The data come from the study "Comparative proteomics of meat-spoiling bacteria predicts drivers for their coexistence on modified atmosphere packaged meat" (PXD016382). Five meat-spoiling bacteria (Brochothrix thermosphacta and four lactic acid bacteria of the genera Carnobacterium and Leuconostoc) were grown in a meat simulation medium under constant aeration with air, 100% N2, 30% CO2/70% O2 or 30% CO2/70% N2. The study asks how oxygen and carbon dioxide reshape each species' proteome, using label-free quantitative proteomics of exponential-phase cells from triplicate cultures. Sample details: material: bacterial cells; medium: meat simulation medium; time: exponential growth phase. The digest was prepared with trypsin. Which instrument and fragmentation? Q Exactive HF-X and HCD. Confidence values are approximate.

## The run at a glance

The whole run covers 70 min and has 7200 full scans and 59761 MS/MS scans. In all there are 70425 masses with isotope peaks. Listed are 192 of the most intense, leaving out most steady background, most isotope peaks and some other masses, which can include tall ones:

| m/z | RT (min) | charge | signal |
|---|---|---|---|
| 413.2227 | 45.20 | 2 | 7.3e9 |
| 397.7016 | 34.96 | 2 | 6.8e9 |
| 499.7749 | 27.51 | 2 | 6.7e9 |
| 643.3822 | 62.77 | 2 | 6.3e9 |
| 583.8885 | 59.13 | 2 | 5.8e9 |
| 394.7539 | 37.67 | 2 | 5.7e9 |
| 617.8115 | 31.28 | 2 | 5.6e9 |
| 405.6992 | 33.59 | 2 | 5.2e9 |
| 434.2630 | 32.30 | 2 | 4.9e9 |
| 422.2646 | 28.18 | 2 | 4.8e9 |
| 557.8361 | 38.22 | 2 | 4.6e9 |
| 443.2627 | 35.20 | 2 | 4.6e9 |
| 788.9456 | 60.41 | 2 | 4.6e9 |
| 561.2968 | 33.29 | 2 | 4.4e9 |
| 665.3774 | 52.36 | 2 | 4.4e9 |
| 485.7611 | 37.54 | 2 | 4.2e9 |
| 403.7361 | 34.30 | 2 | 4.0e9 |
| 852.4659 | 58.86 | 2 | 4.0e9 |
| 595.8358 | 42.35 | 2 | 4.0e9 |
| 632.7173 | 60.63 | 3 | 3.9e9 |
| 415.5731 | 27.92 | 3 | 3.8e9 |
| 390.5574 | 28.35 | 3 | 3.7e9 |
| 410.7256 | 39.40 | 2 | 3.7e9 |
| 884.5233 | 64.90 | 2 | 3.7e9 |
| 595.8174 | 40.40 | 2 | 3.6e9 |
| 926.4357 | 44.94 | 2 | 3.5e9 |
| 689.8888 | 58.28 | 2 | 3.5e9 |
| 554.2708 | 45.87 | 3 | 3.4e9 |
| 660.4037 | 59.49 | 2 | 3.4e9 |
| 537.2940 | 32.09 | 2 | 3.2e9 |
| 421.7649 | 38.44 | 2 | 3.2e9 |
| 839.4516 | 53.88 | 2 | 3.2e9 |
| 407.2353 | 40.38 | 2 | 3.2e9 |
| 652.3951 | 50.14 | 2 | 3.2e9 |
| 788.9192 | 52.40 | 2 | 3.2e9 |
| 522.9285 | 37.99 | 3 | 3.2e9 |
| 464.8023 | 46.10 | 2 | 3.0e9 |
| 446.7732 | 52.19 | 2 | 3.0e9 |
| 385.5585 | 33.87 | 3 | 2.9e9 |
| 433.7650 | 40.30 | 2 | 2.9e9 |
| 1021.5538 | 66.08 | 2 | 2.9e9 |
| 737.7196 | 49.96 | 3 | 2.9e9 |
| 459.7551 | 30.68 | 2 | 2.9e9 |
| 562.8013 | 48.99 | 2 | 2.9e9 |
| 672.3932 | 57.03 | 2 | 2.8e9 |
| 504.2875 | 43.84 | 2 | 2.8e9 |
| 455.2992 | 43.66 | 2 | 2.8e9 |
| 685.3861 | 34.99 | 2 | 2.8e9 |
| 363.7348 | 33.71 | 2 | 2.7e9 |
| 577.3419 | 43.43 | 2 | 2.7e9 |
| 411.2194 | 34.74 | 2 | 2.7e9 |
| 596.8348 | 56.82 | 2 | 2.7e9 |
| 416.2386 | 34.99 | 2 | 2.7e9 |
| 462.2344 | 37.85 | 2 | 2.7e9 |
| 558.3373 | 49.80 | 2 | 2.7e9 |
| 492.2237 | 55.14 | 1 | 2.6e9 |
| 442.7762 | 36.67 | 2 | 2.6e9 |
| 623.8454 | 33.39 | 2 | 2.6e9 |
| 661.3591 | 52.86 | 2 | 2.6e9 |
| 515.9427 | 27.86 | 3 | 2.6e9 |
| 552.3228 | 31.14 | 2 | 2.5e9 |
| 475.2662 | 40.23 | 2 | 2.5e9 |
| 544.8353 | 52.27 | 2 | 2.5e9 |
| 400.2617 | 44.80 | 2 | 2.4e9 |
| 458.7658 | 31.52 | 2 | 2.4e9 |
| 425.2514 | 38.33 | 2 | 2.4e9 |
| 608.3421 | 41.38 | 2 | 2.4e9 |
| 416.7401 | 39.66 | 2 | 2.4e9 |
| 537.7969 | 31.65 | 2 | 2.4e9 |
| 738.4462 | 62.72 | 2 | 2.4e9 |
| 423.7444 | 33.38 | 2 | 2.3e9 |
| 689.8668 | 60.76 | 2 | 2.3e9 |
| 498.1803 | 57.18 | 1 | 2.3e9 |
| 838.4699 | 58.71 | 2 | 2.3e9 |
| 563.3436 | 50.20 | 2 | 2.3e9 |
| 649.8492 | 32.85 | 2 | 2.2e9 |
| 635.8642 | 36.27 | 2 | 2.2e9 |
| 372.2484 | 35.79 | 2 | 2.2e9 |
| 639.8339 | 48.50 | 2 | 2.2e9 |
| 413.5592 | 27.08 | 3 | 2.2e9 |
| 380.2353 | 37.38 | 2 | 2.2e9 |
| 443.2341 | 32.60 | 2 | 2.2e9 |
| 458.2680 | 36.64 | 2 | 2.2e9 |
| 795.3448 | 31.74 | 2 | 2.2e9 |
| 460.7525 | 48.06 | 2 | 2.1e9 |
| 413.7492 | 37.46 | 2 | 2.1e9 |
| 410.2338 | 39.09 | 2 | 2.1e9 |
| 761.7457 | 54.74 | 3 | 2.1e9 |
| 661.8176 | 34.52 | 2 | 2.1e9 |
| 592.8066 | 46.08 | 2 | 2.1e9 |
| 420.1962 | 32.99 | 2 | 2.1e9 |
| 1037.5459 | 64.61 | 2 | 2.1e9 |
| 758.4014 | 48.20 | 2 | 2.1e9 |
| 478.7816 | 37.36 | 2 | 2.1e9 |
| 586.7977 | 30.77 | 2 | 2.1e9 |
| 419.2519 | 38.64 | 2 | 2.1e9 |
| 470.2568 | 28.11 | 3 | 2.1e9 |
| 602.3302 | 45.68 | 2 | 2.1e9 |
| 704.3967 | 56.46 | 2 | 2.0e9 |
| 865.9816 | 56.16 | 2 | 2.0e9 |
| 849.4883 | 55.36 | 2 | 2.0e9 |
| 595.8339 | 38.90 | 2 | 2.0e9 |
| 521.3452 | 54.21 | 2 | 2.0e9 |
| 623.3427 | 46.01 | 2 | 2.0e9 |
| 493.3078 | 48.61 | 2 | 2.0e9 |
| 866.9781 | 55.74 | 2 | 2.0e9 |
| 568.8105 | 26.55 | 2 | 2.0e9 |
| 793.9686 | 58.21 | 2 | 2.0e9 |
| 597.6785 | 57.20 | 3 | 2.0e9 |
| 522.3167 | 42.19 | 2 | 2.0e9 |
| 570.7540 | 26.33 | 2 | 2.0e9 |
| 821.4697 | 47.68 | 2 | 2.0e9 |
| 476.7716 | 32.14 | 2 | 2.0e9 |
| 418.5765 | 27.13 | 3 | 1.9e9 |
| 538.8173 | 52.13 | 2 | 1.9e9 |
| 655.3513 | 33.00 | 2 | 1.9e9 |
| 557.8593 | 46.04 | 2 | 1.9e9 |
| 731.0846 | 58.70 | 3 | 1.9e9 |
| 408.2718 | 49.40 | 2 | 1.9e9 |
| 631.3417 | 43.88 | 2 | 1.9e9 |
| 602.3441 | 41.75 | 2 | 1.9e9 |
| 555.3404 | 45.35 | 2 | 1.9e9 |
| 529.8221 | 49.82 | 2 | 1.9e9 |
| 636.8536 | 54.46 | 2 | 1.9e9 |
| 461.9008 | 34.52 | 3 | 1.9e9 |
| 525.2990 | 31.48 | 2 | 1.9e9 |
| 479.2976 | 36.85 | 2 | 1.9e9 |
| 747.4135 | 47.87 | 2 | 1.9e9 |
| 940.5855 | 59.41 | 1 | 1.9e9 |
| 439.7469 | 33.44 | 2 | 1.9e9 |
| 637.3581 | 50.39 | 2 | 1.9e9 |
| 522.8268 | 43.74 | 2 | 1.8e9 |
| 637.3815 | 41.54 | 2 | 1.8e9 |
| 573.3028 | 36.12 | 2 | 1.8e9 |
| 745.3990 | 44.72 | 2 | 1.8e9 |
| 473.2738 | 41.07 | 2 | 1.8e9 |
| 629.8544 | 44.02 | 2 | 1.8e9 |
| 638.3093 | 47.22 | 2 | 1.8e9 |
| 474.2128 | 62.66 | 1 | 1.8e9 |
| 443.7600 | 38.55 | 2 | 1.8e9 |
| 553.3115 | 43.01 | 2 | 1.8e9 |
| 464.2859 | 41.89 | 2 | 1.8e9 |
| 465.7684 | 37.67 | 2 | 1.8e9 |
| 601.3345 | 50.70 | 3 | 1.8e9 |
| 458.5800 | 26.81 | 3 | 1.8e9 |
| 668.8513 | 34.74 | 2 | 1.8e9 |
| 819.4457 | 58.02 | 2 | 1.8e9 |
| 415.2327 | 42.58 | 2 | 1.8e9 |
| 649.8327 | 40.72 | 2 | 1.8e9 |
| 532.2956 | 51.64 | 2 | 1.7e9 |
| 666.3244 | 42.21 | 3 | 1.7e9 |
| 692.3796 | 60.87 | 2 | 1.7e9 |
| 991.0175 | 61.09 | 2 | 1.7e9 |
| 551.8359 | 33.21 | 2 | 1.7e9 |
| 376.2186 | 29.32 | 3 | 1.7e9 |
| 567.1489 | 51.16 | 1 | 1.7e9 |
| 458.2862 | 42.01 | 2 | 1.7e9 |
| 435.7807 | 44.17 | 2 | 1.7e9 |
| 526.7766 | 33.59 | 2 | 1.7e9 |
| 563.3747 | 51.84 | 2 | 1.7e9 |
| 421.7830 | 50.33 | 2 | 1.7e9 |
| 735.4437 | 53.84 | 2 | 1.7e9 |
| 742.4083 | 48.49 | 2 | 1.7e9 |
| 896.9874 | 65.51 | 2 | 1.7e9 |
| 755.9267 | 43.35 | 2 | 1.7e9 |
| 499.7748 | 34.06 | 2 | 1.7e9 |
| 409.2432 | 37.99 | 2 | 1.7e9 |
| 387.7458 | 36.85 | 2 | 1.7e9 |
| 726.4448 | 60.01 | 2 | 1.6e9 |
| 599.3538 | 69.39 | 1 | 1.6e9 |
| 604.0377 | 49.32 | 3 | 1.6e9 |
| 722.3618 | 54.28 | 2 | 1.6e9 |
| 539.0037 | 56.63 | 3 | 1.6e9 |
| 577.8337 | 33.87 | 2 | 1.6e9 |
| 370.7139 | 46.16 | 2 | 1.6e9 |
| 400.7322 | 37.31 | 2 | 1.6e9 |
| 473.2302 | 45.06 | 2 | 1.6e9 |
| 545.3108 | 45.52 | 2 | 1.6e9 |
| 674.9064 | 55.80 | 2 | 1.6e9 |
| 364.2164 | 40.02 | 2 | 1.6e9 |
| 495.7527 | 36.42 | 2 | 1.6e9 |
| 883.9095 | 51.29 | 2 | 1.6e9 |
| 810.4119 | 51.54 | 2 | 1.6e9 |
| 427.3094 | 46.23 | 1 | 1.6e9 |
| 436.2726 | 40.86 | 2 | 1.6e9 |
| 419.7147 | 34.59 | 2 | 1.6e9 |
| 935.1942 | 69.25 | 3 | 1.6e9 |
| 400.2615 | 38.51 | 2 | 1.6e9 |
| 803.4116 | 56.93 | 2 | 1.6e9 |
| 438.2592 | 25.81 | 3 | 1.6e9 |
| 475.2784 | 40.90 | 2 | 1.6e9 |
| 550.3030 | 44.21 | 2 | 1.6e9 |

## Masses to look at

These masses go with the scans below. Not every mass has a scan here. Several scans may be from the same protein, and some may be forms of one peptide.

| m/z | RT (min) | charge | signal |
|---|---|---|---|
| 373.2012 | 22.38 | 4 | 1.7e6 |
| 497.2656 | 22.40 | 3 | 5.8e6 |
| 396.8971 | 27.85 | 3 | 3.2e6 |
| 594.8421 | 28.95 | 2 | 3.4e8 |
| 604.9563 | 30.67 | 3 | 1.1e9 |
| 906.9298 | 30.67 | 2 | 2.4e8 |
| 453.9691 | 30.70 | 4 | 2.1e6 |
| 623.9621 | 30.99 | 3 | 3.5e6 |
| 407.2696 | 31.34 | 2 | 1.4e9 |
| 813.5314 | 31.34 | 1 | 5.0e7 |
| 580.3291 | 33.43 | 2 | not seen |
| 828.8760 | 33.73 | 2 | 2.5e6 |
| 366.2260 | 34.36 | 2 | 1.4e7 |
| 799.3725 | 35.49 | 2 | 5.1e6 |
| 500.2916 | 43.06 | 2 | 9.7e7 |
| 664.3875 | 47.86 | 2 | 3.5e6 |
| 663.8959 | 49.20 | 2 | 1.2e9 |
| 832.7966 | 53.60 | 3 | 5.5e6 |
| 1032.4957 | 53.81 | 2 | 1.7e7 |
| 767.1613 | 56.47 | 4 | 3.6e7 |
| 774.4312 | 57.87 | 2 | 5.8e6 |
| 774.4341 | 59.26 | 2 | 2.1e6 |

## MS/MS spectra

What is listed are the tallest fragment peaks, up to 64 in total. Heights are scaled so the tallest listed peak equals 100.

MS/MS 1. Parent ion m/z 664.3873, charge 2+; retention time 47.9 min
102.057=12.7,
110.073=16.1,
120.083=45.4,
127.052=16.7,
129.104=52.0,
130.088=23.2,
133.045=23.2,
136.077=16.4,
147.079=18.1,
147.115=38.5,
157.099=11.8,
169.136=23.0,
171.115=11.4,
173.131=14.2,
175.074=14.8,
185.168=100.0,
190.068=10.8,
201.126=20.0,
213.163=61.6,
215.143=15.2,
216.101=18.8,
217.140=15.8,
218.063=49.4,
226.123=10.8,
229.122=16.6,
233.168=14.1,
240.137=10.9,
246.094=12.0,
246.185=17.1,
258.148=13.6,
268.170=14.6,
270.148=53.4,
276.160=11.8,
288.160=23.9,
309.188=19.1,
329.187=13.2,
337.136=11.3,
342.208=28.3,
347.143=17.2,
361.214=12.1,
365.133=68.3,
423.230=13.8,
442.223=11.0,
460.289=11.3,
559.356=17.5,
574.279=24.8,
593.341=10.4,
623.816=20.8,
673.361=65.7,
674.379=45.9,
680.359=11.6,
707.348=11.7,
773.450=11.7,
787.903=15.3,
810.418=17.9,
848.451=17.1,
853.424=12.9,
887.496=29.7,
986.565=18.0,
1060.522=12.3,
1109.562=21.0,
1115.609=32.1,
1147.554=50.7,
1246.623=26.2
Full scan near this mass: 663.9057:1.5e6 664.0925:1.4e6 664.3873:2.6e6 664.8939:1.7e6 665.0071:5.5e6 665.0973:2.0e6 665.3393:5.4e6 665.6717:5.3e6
Putative IDs: {"IVEVNVN[+0.9840]VVDVK": "secure, 99%"}
Annotation: E immonium at 102.06 | y1-18 at 129.10 | y1-17 at 130.09 | y1 at 147.12 | a2 at 185.17 | b2 at 213.16 | y2 at 246.19 | b3 at 342.21 | y3 at 361.21 | y5 at 559.36 | y6 at 674.38 | y7 at 773.45 | y8 at 887.50 | y9 at 986.57 | y10 at 1115.61

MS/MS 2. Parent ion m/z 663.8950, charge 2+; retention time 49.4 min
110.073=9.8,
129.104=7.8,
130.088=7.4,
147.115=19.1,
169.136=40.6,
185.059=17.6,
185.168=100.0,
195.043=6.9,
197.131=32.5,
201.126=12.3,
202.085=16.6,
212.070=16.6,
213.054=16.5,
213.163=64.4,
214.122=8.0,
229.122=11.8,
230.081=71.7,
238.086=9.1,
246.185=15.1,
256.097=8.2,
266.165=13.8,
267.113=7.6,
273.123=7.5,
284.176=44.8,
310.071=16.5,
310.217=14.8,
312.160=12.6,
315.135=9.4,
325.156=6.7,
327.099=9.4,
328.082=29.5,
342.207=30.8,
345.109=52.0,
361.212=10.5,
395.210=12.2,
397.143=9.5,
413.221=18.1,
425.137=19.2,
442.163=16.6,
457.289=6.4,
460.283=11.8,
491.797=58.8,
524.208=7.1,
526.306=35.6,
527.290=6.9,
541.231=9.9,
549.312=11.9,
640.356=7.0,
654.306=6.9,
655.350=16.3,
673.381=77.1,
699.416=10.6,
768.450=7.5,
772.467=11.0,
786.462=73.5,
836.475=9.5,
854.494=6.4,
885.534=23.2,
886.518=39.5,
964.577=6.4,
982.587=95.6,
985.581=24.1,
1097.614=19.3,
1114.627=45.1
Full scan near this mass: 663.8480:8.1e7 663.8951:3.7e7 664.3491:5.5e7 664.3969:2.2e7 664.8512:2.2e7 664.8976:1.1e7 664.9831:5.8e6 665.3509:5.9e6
Compared with scan 1, this peptide measures about 0.98 Da lighter. The peaks in common include that scan's b2, b3, y1, y2 and y3. Moved by the same mass: scan 1's y7 to 772.47, y8 to 886.52, y9 to 985.58, y10 to 1114.63.
Putative IDs: {"IVEVNVNVVDVK": "secure, 99%"}
Annotation: y1-18 at 129.10 | y1-17 at 130.09 | y1 at 147.12 | a2 at 185.17 | b2 at 213.16 | y2 at 246.19 | b3 at 342.21 | y3 at 361.21 | y4 at 460.28 | y7 at 772.47 | y8 at 886.52 | y9 at 985.58 | y10 at 1114.63
Further peaks fit a co-eluting peptide: DNDPVLFLEHK/2 at m/z 663.85, with b2 at 230.08 | y2 at 284.18 | b3 at 345.11 | y3 at 413.22 | b4 at 442.16 | y4 at 526.31 | b5 at 541.23 | y5 at 673.38 | y6 at 786.46 | y7 at 885.53 | y8 at 982.59 | y9 at 1097.61

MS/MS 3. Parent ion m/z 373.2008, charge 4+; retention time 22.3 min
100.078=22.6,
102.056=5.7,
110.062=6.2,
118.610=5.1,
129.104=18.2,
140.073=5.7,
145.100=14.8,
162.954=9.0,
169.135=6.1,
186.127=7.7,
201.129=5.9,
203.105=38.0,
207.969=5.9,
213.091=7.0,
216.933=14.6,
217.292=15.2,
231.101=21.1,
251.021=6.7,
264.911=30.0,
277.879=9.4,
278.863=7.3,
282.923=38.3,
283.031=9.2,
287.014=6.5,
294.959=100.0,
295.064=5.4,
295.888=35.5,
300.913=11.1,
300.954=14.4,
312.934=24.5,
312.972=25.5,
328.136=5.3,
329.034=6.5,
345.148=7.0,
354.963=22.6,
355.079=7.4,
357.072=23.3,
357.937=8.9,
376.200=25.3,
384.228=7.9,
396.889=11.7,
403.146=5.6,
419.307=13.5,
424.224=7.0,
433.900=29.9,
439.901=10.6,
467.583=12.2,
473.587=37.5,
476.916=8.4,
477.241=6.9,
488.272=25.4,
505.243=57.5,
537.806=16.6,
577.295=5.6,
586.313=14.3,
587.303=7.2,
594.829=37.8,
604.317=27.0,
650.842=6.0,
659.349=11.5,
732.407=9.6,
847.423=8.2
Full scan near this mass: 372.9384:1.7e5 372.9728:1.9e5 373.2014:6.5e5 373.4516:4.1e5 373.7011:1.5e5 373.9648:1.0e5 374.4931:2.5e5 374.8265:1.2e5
Putative IDs: {"ATENVKDKVESNR": "secure, 99%"}
Annotation: E immonium at 102.06 | a2 at 145.10 | int(TEN) at 345.15 | y3 at 376.20 | y10^3 at 396.89 | y7^2 at 424.22 | y11^3 at 439.90 | y12^3 at 473.59 | y8^2 at 488.27 | y4 at 505.24 | y9^2 at 537.81 | y10-17^2 at 586.31 | y10^2 at 594.83 | y5 at 604.32 | y11-17^2 at 650.84 | y11^2 at 659.35 | y6 at 732.41

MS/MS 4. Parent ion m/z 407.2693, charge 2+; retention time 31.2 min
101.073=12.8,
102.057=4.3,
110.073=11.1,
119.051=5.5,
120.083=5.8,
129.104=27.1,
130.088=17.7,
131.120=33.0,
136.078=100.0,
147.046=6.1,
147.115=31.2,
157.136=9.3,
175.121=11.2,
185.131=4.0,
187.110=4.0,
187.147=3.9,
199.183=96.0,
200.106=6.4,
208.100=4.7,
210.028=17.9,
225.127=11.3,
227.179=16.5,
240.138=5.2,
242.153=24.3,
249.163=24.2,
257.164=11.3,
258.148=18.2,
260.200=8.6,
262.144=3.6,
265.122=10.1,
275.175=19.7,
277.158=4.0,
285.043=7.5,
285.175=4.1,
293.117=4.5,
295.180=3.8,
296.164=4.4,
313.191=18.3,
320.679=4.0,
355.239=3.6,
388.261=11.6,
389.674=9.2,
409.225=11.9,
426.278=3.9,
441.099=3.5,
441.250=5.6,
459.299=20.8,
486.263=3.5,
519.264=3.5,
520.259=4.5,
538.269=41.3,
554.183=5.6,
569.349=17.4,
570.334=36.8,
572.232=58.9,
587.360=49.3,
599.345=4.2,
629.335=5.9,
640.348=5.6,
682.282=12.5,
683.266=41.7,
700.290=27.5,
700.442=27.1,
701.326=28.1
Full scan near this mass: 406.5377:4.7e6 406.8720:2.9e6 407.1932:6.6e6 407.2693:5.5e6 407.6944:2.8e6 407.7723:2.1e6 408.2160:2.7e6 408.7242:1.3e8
Putative IDs: {"IIQAIQK": "secure, 99%"}
Annotation: Q immonium at 101.07 | y1-18 at 129.10 | y1-17 at 130.09 | y1 at 147.12 | a2 at 199.18 | b2 at 227.18 | y2-18 at 257.16 | y2-17 at 258.15 | y2 at 275.18 | int(IQA) at 313.19 | b3 at 355.24 | y3 at 388.26 | b4 at 426.28 | int(QAIQ) at 441.25 | y4 at 459.30 | y5-17 at 570.33 | y5 at 587.36 | y6 at 700.44

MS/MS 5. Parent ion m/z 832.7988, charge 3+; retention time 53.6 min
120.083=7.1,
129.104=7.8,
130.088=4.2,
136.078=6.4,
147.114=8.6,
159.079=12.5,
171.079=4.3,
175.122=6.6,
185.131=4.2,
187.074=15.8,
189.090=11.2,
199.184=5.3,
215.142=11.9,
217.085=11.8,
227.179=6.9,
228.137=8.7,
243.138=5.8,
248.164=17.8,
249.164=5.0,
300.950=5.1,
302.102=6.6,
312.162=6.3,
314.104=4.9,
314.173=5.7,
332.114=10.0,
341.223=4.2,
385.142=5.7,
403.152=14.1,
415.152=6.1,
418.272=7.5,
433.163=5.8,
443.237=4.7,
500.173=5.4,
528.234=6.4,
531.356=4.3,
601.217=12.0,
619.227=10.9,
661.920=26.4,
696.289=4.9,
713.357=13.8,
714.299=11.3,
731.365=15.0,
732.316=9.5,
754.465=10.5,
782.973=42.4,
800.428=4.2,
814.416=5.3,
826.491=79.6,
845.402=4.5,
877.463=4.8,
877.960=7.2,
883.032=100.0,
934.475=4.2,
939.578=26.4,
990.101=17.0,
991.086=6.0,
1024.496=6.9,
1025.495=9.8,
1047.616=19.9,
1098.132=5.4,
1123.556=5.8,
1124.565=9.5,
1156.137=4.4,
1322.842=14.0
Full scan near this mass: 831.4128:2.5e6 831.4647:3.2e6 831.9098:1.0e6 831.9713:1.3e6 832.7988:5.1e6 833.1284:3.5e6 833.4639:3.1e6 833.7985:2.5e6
Putative IDs: {"DAN[+0.9840]TDTILSGGQPATGRPVLLGITK": "secure, 99%"}
Annotation: y1-18 at 129.10 | y1-17 at 130.09 | y1 at 147.11 | a2 at 159.08 | b2 at 187.07 | int(N[+0.9840]T-28) at 189.09 | int(IL-28) at 199.18 | int(TI) at 215.14 | int(N[+0.9840]T) at 217.09 | int(IL) at 227.18 | y2 at 248.16 | b3 at 302.10 | int(N[+0.9840]TD-18) at 314.10 | int(N[+0.9840]TD) at 332.11 | b4-18 at 385.14 | b4 at 403.15 | y4 at 418.27 | int(N[+0.9840]TDT) at 433.16 | b5-18 at 500.17 | y5 at 531.36 | b6-18 at 601.22 | b6 at 619.23 | y13^2 at 661.92 | b7-18 at 714.30 | b7 at 732.32 | y15^2 at 754.47 | y16^2 at 782.97 | y17^2 at 826.49 | b8 at 845.40 | y18^2 at 883.03 | y19^2 at 939.58 | y20^2 at 990.10 | y21^2 at 1047.62 | y22^2 at 1098.13 | y13 at 1322.84

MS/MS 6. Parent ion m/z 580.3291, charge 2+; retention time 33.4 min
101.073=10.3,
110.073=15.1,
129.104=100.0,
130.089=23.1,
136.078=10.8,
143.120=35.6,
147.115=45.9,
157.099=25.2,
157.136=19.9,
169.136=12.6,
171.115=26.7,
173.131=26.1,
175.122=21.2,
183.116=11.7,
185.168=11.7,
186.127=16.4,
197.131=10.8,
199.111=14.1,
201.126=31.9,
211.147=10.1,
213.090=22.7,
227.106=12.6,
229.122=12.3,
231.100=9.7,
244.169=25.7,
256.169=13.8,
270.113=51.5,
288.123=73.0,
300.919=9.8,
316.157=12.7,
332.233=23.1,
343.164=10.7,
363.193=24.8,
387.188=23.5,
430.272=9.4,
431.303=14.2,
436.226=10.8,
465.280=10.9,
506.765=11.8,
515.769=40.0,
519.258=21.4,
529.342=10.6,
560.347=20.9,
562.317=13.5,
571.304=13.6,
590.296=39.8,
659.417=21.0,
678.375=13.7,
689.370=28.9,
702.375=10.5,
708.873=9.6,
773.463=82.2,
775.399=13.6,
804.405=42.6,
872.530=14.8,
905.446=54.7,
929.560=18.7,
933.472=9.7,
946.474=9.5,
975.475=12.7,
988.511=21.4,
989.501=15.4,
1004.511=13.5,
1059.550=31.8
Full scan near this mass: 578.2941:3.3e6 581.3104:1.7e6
Putative IDs: {"[+27.9949]-TTGVNVEVGKK": "favoured, 75%", "T[+27.9949]TGVNVEVGKK": "outside chance, 5%", "TT[+27.9949]GVNVEVGKK": "outside chance, 5%"}
The peaks do not settle the modification site.
Annotation under the best match: y1-18 at 129.10 | y1-17 at 130.09 | y1 at 147.12 | b2-18 at 213.09 | b2 at 231.10 | b3-18 at 270.11 | b3 at 288.12 | y3 at 332.23 | int(NVE) at 343.16 | b4 at 387.19 | y4 at 431.30 | y9^2 at 465.28 | y5 at 560.35 | y6 at 659.42 | y7 at 773.46 | y8 at 872.53 | y9 at 929.56

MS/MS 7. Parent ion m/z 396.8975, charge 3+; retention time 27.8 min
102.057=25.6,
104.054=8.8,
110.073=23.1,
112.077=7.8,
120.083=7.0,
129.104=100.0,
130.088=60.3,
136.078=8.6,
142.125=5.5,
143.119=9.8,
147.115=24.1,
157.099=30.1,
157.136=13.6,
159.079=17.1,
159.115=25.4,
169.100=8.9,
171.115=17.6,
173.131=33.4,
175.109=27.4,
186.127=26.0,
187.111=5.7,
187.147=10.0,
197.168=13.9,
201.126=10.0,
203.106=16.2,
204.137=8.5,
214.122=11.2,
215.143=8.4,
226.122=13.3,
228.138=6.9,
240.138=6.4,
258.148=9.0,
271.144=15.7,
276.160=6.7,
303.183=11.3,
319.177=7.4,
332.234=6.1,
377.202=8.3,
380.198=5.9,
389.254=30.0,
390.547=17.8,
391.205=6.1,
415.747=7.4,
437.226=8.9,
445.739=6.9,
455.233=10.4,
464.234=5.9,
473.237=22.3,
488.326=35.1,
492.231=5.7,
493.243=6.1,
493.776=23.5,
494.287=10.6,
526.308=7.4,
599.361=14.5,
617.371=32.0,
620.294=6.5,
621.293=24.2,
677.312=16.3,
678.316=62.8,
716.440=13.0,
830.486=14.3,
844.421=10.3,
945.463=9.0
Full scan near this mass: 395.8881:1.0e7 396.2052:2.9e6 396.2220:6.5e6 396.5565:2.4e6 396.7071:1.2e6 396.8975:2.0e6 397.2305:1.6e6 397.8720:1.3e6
Putative IDs: {"TTGVNVEVGK[+57.0215]K": "favoured, 70%"}
Annotation: E immonium at 102.06 | y1-18 at 129.10 | y1-17 at 130.09 | y1 at 147.12 | a2 at 175.11 | b2 at 203.11 | int(TGV-18) at 240.14 | int(TGV) at 258.15 | int(GVN) at 271.14 | y2 at 332.23 | y3 at 389.25 | y7^2 at 415.75 | b5-18 at 455.23 | b5 at 473.24 | y4 at 488.33 | y5-18 at 599.36 | y5 at 617.37 | y6 at 716.44 | y7 at 830.49

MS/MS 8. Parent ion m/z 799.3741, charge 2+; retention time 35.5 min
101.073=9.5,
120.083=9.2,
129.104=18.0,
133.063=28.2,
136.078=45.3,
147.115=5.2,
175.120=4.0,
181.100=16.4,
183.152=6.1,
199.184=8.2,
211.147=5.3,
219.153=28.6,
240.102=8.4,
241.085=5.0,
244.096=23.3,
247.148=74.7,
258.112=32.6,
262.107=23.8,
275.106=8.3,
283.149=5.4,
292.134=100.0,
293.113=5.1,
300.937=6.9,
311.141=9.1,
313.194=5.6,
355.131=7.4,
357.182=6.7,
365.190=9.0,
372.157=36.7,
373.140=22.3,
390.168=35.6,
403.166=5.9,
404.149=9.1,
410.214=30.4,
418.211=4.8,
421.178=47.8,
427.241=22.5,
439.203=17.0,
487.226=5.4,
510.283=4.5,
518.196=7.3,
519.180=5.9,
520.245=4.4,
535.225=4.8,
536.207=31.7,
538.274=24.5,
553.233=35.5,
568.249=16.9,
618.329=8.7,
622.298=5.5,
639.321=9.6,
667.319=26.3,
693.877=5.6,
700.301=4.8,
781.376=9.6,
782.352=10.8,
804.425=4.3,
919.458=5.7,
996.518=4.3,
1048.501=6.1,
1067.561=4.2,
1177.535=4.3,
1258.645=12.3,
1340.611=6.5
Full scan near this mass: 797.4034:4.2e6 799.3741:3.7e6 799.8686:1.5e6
Putative IDs: {"EQYEEDSVTVQDR": "probable, 90%"}
Annotation: Q immonium at 101.07 | Y immonium at 136.08 | y1 at 175.12 | b2-18 at 240.10 | b2-17 at 241.09 | b2 at 258.11 | b3-18 at 403.17 | b3-17 at 404.15 | y3 at 418.21 | b3 at 421.18 | y5 at 618.33 | y7 at 804.43 | y8 at 919.46 | y9 at 1048.50 | y10 at 1177.54 | y11 at 1340.61

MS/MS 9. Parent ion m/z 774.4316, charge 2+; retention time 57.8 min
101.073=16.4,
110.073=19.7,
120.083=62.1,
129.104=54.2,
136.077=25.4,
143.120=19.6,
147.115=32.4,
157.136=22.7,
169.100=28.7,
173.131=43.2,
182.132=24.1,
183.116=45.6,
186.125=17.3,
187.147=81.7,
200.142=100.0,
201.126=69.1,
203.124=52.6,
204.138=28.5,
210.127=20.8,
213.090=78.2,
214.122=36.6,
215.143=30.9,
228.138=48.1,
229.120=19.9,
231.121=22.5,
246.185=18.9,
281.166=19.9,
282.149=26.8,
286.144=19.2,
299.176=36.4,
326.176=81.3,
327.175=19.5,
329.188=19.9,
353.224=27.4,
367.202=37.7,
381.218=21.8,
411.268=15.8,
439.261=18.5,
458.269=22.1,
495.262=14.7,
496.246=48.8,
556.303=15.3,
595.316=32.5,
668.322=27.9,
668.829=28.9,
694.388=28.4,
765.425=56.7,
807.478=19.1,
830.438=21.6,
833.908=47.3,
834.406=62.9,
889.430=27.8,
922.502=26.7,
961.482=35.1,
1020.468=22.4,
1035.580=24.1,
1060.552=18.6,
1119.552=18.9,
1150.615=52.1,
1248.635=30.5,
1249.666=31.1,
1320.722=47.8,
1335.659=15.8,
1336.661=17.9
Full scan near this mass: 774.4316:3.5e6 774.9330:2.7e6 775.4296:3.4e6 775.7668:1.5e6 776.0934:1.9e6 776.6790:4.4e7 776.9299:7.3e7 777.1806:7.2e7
Putative IDs: {"QVAVDLDIVVEYGK": "secure, 99%"}
Annotation: a1 at 101.07 | y1-18 at 129.10 | Y immonium at 136.08 | y1 at 147.12 | y2-18 at 186.13 | a2 at 200.14 | y2 at 204.14 | b2-18 at 210.13 | b2 at 228.14 | b3-18 at 281.17 | b3-17 at 282.15 | int(AVD) at 286.14 | b3 at 299.18 | y3 at 367.20 | b4-17 at 381.22 | b5-18 at 495.26 | y4 at 496.25 | y5 at 595.32 | y6 at 694.39 | prec-18^2 at 765.43 | y7 at 807.48 | y8 at 922.50 | y9 at 1035.58 | y10 at 1150.62 | y12 at 1320.72
Further peaks fit a co-eluting peptide: TINVVMPYFGYSR/2 at m/z 773.90, with b2 at 215.14 | b3 at 329.19 | y7 at 889.43 | y8 at 1020.47 | y9 at 1119.55

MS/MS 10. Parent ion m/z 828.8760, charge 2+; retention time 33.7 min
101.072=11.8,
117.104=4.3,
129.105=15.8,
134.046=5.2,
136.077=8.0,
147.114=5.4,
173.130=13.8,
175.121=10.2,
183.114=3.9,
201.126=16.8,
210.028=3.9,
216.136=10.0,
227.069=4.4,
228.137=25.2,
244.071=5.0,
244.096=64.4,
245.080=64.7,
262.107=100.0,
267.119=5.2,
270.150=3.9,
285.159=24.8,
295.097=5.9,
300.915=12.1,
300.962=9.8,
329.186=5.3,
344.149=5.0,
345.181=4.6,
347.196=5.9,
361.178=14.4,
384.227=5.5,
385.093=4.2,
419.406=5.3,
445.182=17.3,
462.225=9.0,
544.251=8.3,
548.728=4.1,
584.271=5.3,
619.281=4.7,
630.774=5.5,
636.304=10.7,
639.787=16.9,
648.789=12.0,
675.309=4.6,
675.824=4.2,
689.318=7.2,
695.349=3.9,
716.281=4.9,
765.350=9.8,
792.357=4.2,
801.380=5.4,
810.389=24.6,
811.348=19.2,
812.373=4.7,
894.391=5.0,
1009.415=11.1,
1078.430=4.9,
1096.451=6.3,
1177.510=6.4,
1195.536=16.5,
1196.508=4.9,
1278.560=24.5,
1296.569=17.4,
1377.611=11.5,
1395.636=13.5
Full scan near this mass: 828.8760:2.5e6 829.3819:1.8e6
Putative IDs: {"SKEQYEEDSVTVQD": "secure, 99%"}
Annotation: Q immonium at 101.07 | y1 at 134.05 | Y immonium at 136.08 | int(VT-28) at 173.13 | int(VT-18) at 183.11 | int(VT) at 201.13 | b2 at 216.14 | int(VQ) at 228.14 | y2-18 at 244.10 | y2-17 at 245.08 | y2 at 262.11 | int(TVQ) at 329.19 | y3-17 at 344.15 | b3 at 345.18 | y3 at 361.18 | y4 at 462.23 | b9^2 at 548.73 | b5-17 at 619.28 | b5 at 636.30 | b11-18^2 at 639.79 | b11^2 at 648.79 | b12-18^2 at 689.32 | b6 at 765.35 | b7 at 894.39 | b8 at 1009.42 | b9-18 at 1078.43 | b9 at 1096.45 | b10-18 at 1177.51 | b10 at 1195.54 | b11-18 at 1278.56 | b11 at 1296.57 | b12-18 at 1377.61 | b12 at 1395.64

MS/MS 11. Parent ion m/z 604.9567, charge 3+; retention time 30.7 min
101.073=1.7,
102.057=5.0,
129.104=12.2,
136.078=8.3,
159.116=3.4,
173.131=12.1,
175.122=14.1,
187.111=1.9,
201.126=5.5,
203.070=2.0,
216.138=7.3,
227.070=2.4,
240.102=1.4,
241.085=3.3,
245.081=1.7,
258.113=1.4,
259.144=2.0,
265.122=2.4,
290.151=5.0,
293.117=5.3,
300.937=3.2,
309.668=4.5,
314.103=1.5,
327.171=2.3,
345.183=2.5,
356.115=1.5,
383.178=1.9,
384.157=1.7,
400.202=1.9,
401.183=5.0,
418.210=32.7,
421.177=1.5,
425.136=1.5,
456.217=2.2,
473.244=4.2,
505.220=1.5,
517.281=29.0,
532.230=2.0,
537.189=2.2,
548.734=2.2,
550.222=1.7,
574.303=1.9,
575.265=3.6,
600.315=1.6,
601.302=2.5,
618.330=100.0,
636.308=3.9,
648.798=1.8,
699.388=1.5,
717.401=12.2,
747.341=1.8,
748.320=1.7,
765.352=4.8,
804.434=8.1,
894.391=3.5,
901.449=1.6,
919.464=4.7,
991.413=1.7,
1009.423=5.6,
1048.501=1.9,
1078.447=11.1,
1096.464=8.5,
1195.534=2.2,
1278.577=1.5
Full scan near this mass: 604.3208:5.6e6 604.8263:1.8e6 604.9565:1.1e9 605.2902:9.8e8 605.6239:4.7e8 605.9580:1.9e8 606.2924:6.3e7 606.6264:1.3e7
Compared with scan 10, the neutral mass is about 156.11 Da heavier. Recurring here: that scan's b5, b6, b7, b8, b9, b9^2, b10 and b11^2. Moved by the same mass: scan 10's y1 to 290.15 (y2 here), y2 to 418.21 (y3 here), y3 to 517.28 (y4 here), y4 to 618.33 (y5 here).
Putative IDs: {"SKEQYEEDSVTVQDR": "probable, 95%"}
Annotation: Q immonium at 101.07 | E immonium at 102.06 | Y immonium at 136.08 | int(SV-28) at 159.12 | int(VT-28) at 173.13 | y1 at 175.12 | int(SV) at 187.11 | int(VT) at 201.13 | int(DS) at 203.07 | b2 at 216.14 | int(ED-18) at 227.07 | int(EQ-18) at 240.10 | int(ED) at 245.08 | int(EQ) at 258.11 | y4^2 at 259.14 | int(YE-28) at 265.12 | y2 at 290.15 | int(YE) at 293.12 | y5^2 at 309.67 | b3-18 at 327.17 | b3 at 345.18 | b6^2 at 383.18 | y3-18 at 400.20 | y3-17 at 401.18 | y3 at 418.21 | int(EQY) at 421.18 | b4-17 at 456.22 | b4 at 473.24 | b8^2 at 505.22 | y4 at 517.28 | int(YEED) at 537.19 | b9^2 at 548.73 | int(EQYE) at 550.22 | y5-18 at 600.32 | y5-17 at 601.30 | y5 at 618.33 | b5 at 636.31 | b11^2 at 648.80 | y6-18 at 699.39 | y6 at 717.40 | b6-18 at 747.34 | b6-17 at 748.32 | b6 at 765.35 | y7 at 804.43 | b7 at 894.39 | y8-18 at 901.45 | y8 at 919.46 | b8-18 at 991.41 | b8 at 1009.42 | y9 at 1048.50 | b9-18 at 1078.45 | b9 at 1096.46 | b10 at 1195.53 | b11-18 at 1278.58

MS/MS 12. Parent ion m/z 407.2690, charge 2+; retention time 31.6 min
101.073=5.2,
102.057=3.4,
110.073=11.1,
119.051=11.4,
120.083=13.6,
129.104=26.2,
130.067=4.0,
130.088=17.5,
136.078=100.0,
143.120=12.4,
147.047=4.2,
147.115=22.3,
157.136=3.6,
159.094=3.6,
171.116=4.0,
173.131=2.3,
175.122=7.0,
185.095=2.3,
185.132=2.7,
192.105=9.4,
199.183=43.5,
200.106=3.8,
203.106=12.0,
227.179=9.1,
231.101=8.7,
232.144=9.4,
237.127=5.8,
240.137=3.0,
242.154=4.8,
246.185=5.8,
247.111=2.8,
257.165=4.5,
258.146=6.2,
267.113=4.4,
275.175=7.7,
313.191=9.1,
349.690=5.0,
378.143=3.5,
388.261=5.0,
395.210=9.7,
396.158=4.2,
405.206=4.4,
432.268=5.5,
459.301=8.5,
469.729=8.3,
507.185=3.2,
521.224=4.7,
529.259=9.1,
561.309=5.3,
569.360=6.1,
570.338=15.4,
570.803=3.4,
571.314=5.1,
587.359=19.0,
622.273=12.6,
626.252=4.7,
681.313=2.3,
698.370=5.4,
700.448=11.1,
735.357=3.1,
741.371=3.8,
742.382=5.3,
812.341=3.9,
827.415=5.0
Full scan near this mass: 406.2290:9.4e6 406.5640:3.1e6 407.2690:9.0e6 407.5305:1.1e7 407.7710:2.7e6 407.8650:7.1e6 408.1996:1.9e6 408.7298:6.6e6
The same precursor as scan 4 and at about the same time. Shared peaks include scan 4's b2, y1, y2, y3, y4, y5 and y6.
Putative IDs: {"IIQAIQK": "secure, 99%"}
Annotation: Q immonium at 101.07 | y1-18 at 129.10 | y1-17 at 130.09 | y1 at 147.12 | a2 at 199.18 | b2 at 227.18 | y2-18 at 257.17 | y2-17 at 258.15 | y2 at 275.18 | int(IQA) at 313.19 | y3 at 388.26 | y4 at 459.30 | y5-17 at 570.34 | y5 at 587.36 | y6 at 700.45

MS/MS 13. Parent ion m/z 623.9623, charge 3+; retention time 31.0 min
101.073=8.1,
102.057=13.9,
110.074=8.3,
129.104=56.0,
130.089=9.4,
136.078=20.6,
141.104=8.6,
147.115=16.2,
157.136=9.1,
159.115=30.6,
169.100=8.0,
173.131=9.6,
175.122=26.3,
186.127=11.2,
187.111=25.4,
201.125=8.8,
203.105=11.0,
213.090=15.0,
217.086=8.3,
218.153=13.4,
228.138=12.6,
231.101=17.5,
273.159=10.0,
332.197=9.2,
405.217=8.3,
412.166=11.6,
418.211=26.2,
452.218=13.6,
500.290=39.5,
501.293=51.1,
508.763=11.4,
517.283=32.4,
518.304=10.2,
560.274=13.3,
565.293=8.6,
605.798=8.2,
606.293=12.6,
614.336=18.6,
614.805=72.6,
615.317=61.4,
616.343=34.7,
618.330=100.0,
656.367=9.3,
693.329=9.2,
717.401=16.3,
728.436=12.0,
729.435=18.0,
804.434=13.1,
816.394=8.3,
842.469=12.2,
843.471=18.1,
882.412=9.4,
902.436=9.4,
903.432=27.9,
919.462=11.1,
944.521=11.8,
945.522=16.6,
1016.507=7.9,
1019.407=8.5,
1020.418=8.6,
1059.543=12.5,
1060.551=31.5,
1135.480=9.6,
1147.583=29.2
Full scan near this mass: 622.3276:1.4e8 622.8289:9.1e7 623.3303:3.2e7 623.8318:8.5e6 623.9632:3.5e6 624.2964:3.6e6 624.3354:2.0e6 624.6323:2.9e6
Putative IDs: {"[+57.0215]-SKEQYEEDSVTVQDR": "uncertain, 45%", "SK[+57.0215]EQYEEDSVTVQDR": "outside chance, 25%"}
The peaks do not settle the modification site.
Annotation under the best match: Q immonium at 101.07 | E immonium at 102.06 | Y immonium at 136.08 | y1 at 175.12 | b2 at 273.16 | y3 at 418.21 | y4 at 517.28 | y5 at 618.33 | b5 at 693.33 | y6 at 717.40 | y7 at 804.43 | y8-17 at 902.44 | y8 at 919.46 | b9-18 at 1135.48

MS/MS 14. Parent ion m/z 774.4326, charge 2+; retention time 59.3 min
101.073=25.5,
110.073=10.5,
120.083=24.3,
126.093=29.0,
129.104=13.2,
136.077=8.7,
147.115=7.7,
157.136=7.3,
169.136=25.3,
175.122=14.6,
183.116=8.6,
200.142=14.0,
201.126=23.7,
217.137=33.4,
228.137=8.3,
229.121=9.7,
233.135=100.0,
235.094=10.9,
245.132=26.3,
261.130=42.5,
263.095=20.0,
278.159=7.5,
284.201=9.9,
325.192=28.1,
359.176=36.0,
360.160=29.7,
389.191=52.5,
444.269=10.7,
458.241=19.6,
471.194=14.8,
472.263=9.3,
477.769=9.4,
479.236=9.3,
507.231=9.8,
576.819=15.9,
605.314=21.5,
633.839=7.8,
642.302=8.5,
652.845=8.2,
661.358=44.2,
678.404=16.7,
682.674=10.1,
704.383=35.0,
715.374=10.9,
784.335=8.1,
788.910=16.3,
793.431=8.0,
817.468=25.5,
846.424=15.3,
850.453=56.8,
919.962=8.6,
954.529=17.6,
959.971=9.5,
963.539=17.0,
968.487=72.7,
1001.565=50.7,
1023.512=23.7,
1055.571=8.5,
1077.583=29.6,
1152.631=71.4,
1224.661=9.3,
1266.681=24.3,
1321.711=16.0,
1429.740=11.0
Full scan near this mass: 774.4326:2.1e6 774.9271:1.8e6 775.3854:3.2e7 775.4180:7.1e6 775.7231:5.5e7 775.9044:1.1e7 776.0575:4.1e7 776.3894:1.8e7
Putative IDs: {"QVAVDLDIVVEYGK": "uncertain, 45%", "LNTNRVGFVPQFR": "outside chance, 5%"}
More than one sequence is compatible with the scan.
Annotation under the best match: a1 at 101.07 | Y immonium at 136.08 | y1 at 147.12 | a2 at 200.14 | b2 at 228.14

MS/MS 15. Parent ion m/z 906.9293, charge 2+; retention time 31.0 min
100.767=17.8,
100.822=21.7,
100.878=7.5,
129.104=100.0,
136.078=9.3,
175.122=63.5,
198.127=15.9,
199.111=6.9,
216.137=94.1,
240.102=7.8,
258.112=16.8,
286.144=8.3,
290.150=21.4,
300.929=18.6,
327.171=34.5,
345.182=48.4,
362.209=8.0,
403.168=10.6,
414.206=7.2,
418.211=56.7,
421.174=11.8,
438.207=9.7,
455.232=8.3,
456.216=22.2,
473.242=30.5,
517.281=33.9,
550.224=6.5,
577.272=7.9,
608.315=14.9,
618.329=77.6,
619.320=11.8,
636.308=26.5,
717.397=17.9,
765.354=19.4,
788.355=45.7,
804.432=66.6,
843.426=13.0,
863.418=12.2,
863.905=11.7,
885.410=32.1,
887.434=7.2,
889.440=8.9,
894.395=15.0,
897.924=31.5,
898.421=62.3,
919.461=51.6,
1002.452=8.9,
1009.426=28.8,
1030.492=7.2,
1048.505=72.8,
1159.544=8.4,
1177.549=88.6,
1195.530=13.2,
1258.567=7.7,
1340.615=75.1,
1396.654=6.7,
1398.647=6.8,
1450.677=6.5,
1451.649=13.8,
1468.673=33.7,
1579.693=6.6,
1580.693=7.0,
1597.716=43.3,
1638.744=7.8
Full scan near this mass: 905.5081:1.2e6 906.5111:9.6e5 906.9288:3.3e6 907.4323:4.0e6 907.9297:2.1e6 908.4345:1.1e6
Same neutral mass as scan 11, in a different charge state and at about the same time. Shared peaks include that scan's y2, y3, y4, y5, y6, y7, y8 and y9.
Putative IDs: {"SKEQYEEDSVTVQDR": "secure, 99%"}
Annotation: Y immonium at 136.08 | y1 at 175.12 | b2-18 at 198.13 | b2-17 at 199.11 | b2 at 216.14 | int(EQ-18) at 240.10 | int(EQ) at 258.11 | y2 at 290.15 | b3-18 at 327.17 | b3 at 345.18 | y3 at 418.21 | b4-18 at 455.23 | b4-17 at 456.22 | b4 at 473.24 | y4 at 517.28 | int(EQYE) at 550.22 | a5 at 608.32 | y5 at 618.33 | b5 at 636.31 | y6 at 717.40 | b6 at 765.35 | y7 at 804.43 | y14^2 at 863.42 | b7 at 894.40 | prec-18^2 at 897.92 | prec-17^2 at 898.42 | y8 at 919.46 | b8 at 1009.43 | y9-18 at 1030.49 | y9 at 1048.51 | y10-18 at 1159.54 | y10 at 1177.55 | b10 at 1195.53 | y11 at 1340.62 | y12-18 at 1450.68 | y12-17 at 1451.65 | y12 at 1468.67 | y13-17 at 1580.69 | y13 at 1597.72 | b14 at 1638.74

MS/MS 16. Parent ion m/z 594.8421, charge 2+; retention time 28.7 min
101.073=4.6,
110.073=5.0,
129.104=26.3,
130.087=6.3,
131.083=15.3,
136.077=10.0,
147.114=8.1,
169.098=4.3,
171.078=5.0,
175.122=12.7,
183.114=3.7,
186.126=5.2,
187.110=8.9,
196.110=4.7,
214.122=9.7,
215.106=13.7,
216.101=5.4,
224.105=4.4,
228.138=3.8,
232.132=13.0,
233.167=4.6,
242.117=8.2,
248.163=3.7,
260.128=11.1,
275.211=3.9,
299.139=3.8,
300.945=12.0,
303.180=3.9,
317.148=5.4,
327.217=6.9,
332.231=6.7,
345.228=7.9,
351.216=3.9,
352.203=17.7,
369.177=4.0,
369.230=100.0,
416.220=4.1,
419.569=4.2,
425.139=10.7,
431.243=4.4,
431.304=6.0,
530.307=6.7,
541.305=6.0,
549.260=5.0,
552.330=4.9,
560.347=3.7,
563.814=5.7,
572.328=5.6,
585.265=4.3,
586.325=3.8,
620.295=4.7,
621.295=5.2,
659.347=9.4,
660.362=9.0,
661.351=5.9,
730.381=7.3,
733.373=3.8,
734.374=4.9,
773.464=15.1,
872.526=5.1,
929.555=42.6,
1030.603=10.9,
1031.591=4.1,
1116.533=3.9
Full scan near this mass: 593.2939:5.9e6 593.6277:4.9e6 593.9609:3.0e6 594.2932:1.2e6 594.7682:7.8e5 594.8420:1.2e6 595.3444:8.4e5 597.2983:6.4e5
Putative IDs: {"[+57.0215]-TTGVNVEVGKK": "probable, 85%"}
Annotation: y1-18 at 129.10 | y1-17 at 130.09 | a1 at 131.08 | y1 at 147.11 | a2 at 232.13 | b2-18 at 242.12 | b2 at 260.13 | y2 at 275.21 | b3-18 at 299.14 | b3 at 317.15 | y3 at 332.23 | b4 at 416.22 | y4 at 431.30 | y5 at 560.35 | prec-17^2 at 586.33 | y7 at 773.46 | y8 at 872.53 | y9 at 929.56 | y10 at 1030.60

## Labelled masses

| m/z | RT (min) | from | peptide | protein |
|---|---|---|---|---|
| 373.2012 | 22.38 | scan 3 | ATENVKDKVESNR | Alkaline shock protein 23 (A0A1D2LB21) |
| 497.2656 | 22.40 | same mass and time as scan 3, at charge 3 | ATENVKDKVESNR | Alkaline shock protein 23 (A0A1D2LB21) |
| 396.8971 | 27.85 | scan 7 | TTGVNVEVGK[+57.0215]K (uncertain) | Alkaline shock protein 23 (A0A1D2LB21), if the peptide is right |
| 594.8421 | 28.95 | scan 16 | [+57.0215]-TTGVNVEVGKK | Alkaline shock protein 23 (A0A1D2LB21) |
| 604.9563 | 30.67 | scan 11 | SKEQYEEDSVTVQDR | Alkaline shock protein 23 (A0A1D2LB21) |
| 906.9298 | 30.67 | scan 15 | SKEQYEEDSVTVQDR | Alkaline shock protein 23 (A0A1D2LB21) |
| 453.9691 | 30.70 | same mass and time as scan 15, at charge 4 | SKEQYEEDSVTVQDR | Alkaline shock protein 23 (A0A1D2LB21) |
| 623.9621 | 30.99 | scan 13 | [+57.0215]-SKEQYEEDSVTVQDR (only a guess) | Alkaline shock protein 23 (A0A1D2LB21), if the peptide is right |
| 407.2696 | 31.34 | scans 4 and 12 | IIQAIQK | Alkaline shock protein 23 (A0A1D2LB21) |
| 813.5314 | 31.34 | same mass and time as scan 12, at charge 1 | IIQAIQK | Alkaline shock protein 23 (A0A1D2LB21) |
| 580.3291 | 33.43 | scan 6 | [+27.9949]-TTGVNVEVGKK (site uncertain) | Alkaline shock protein 23 (A0A1D2LB21) |
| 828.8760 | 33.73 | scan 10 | SKEQYEEDSVTVQD | Alkaline shock protein 23 (A0A1D2LB21) |
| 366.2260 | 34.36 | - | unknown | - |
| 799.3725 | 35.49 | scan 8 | EQYEEDSVTVQDR | Alkaline shock protein 23 (A0A1D2LB21) |
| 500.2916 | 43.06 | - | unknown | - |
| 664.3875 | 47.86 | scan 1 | IVEVNVN[+0.9840]VVDVK | Alkaline shock protein 23 (A0A1D2LB21) |
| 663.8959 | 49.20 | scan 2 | IVEVNVNVVDVK | Alkaline shock protein 23 (A0A1D2LB21) |
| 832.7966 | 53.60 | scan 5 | DAN[+0.9840]TDTILSGGQPATGRPVLLGITK | rpoC |
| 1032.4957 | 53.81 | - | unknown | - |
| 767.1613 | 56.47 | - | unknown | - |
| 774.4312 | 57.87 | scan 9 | QVAVDLDIVVEYGK | Alkaline shock protein 23 (A0A1D2LB21) |
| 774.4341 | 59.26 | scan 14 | QVAVDLDIVVEYGK (only a guess) | Alkaline shock protein 23 (A0A1D2LB21), if the peptide is right |

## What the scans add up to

- Scans 1, 2, 3, 4, 6, 8, 9, 10, 11, 12, 15 and 16: 8 peptides of Alkaline shock protein 23 (CNY62_12520, A0A1D2LB21). These scans cover residues 66-90, 99-105, 115-141 and 167-179 of its 181 residues. Scans 7, 13 and 14 may belong here too.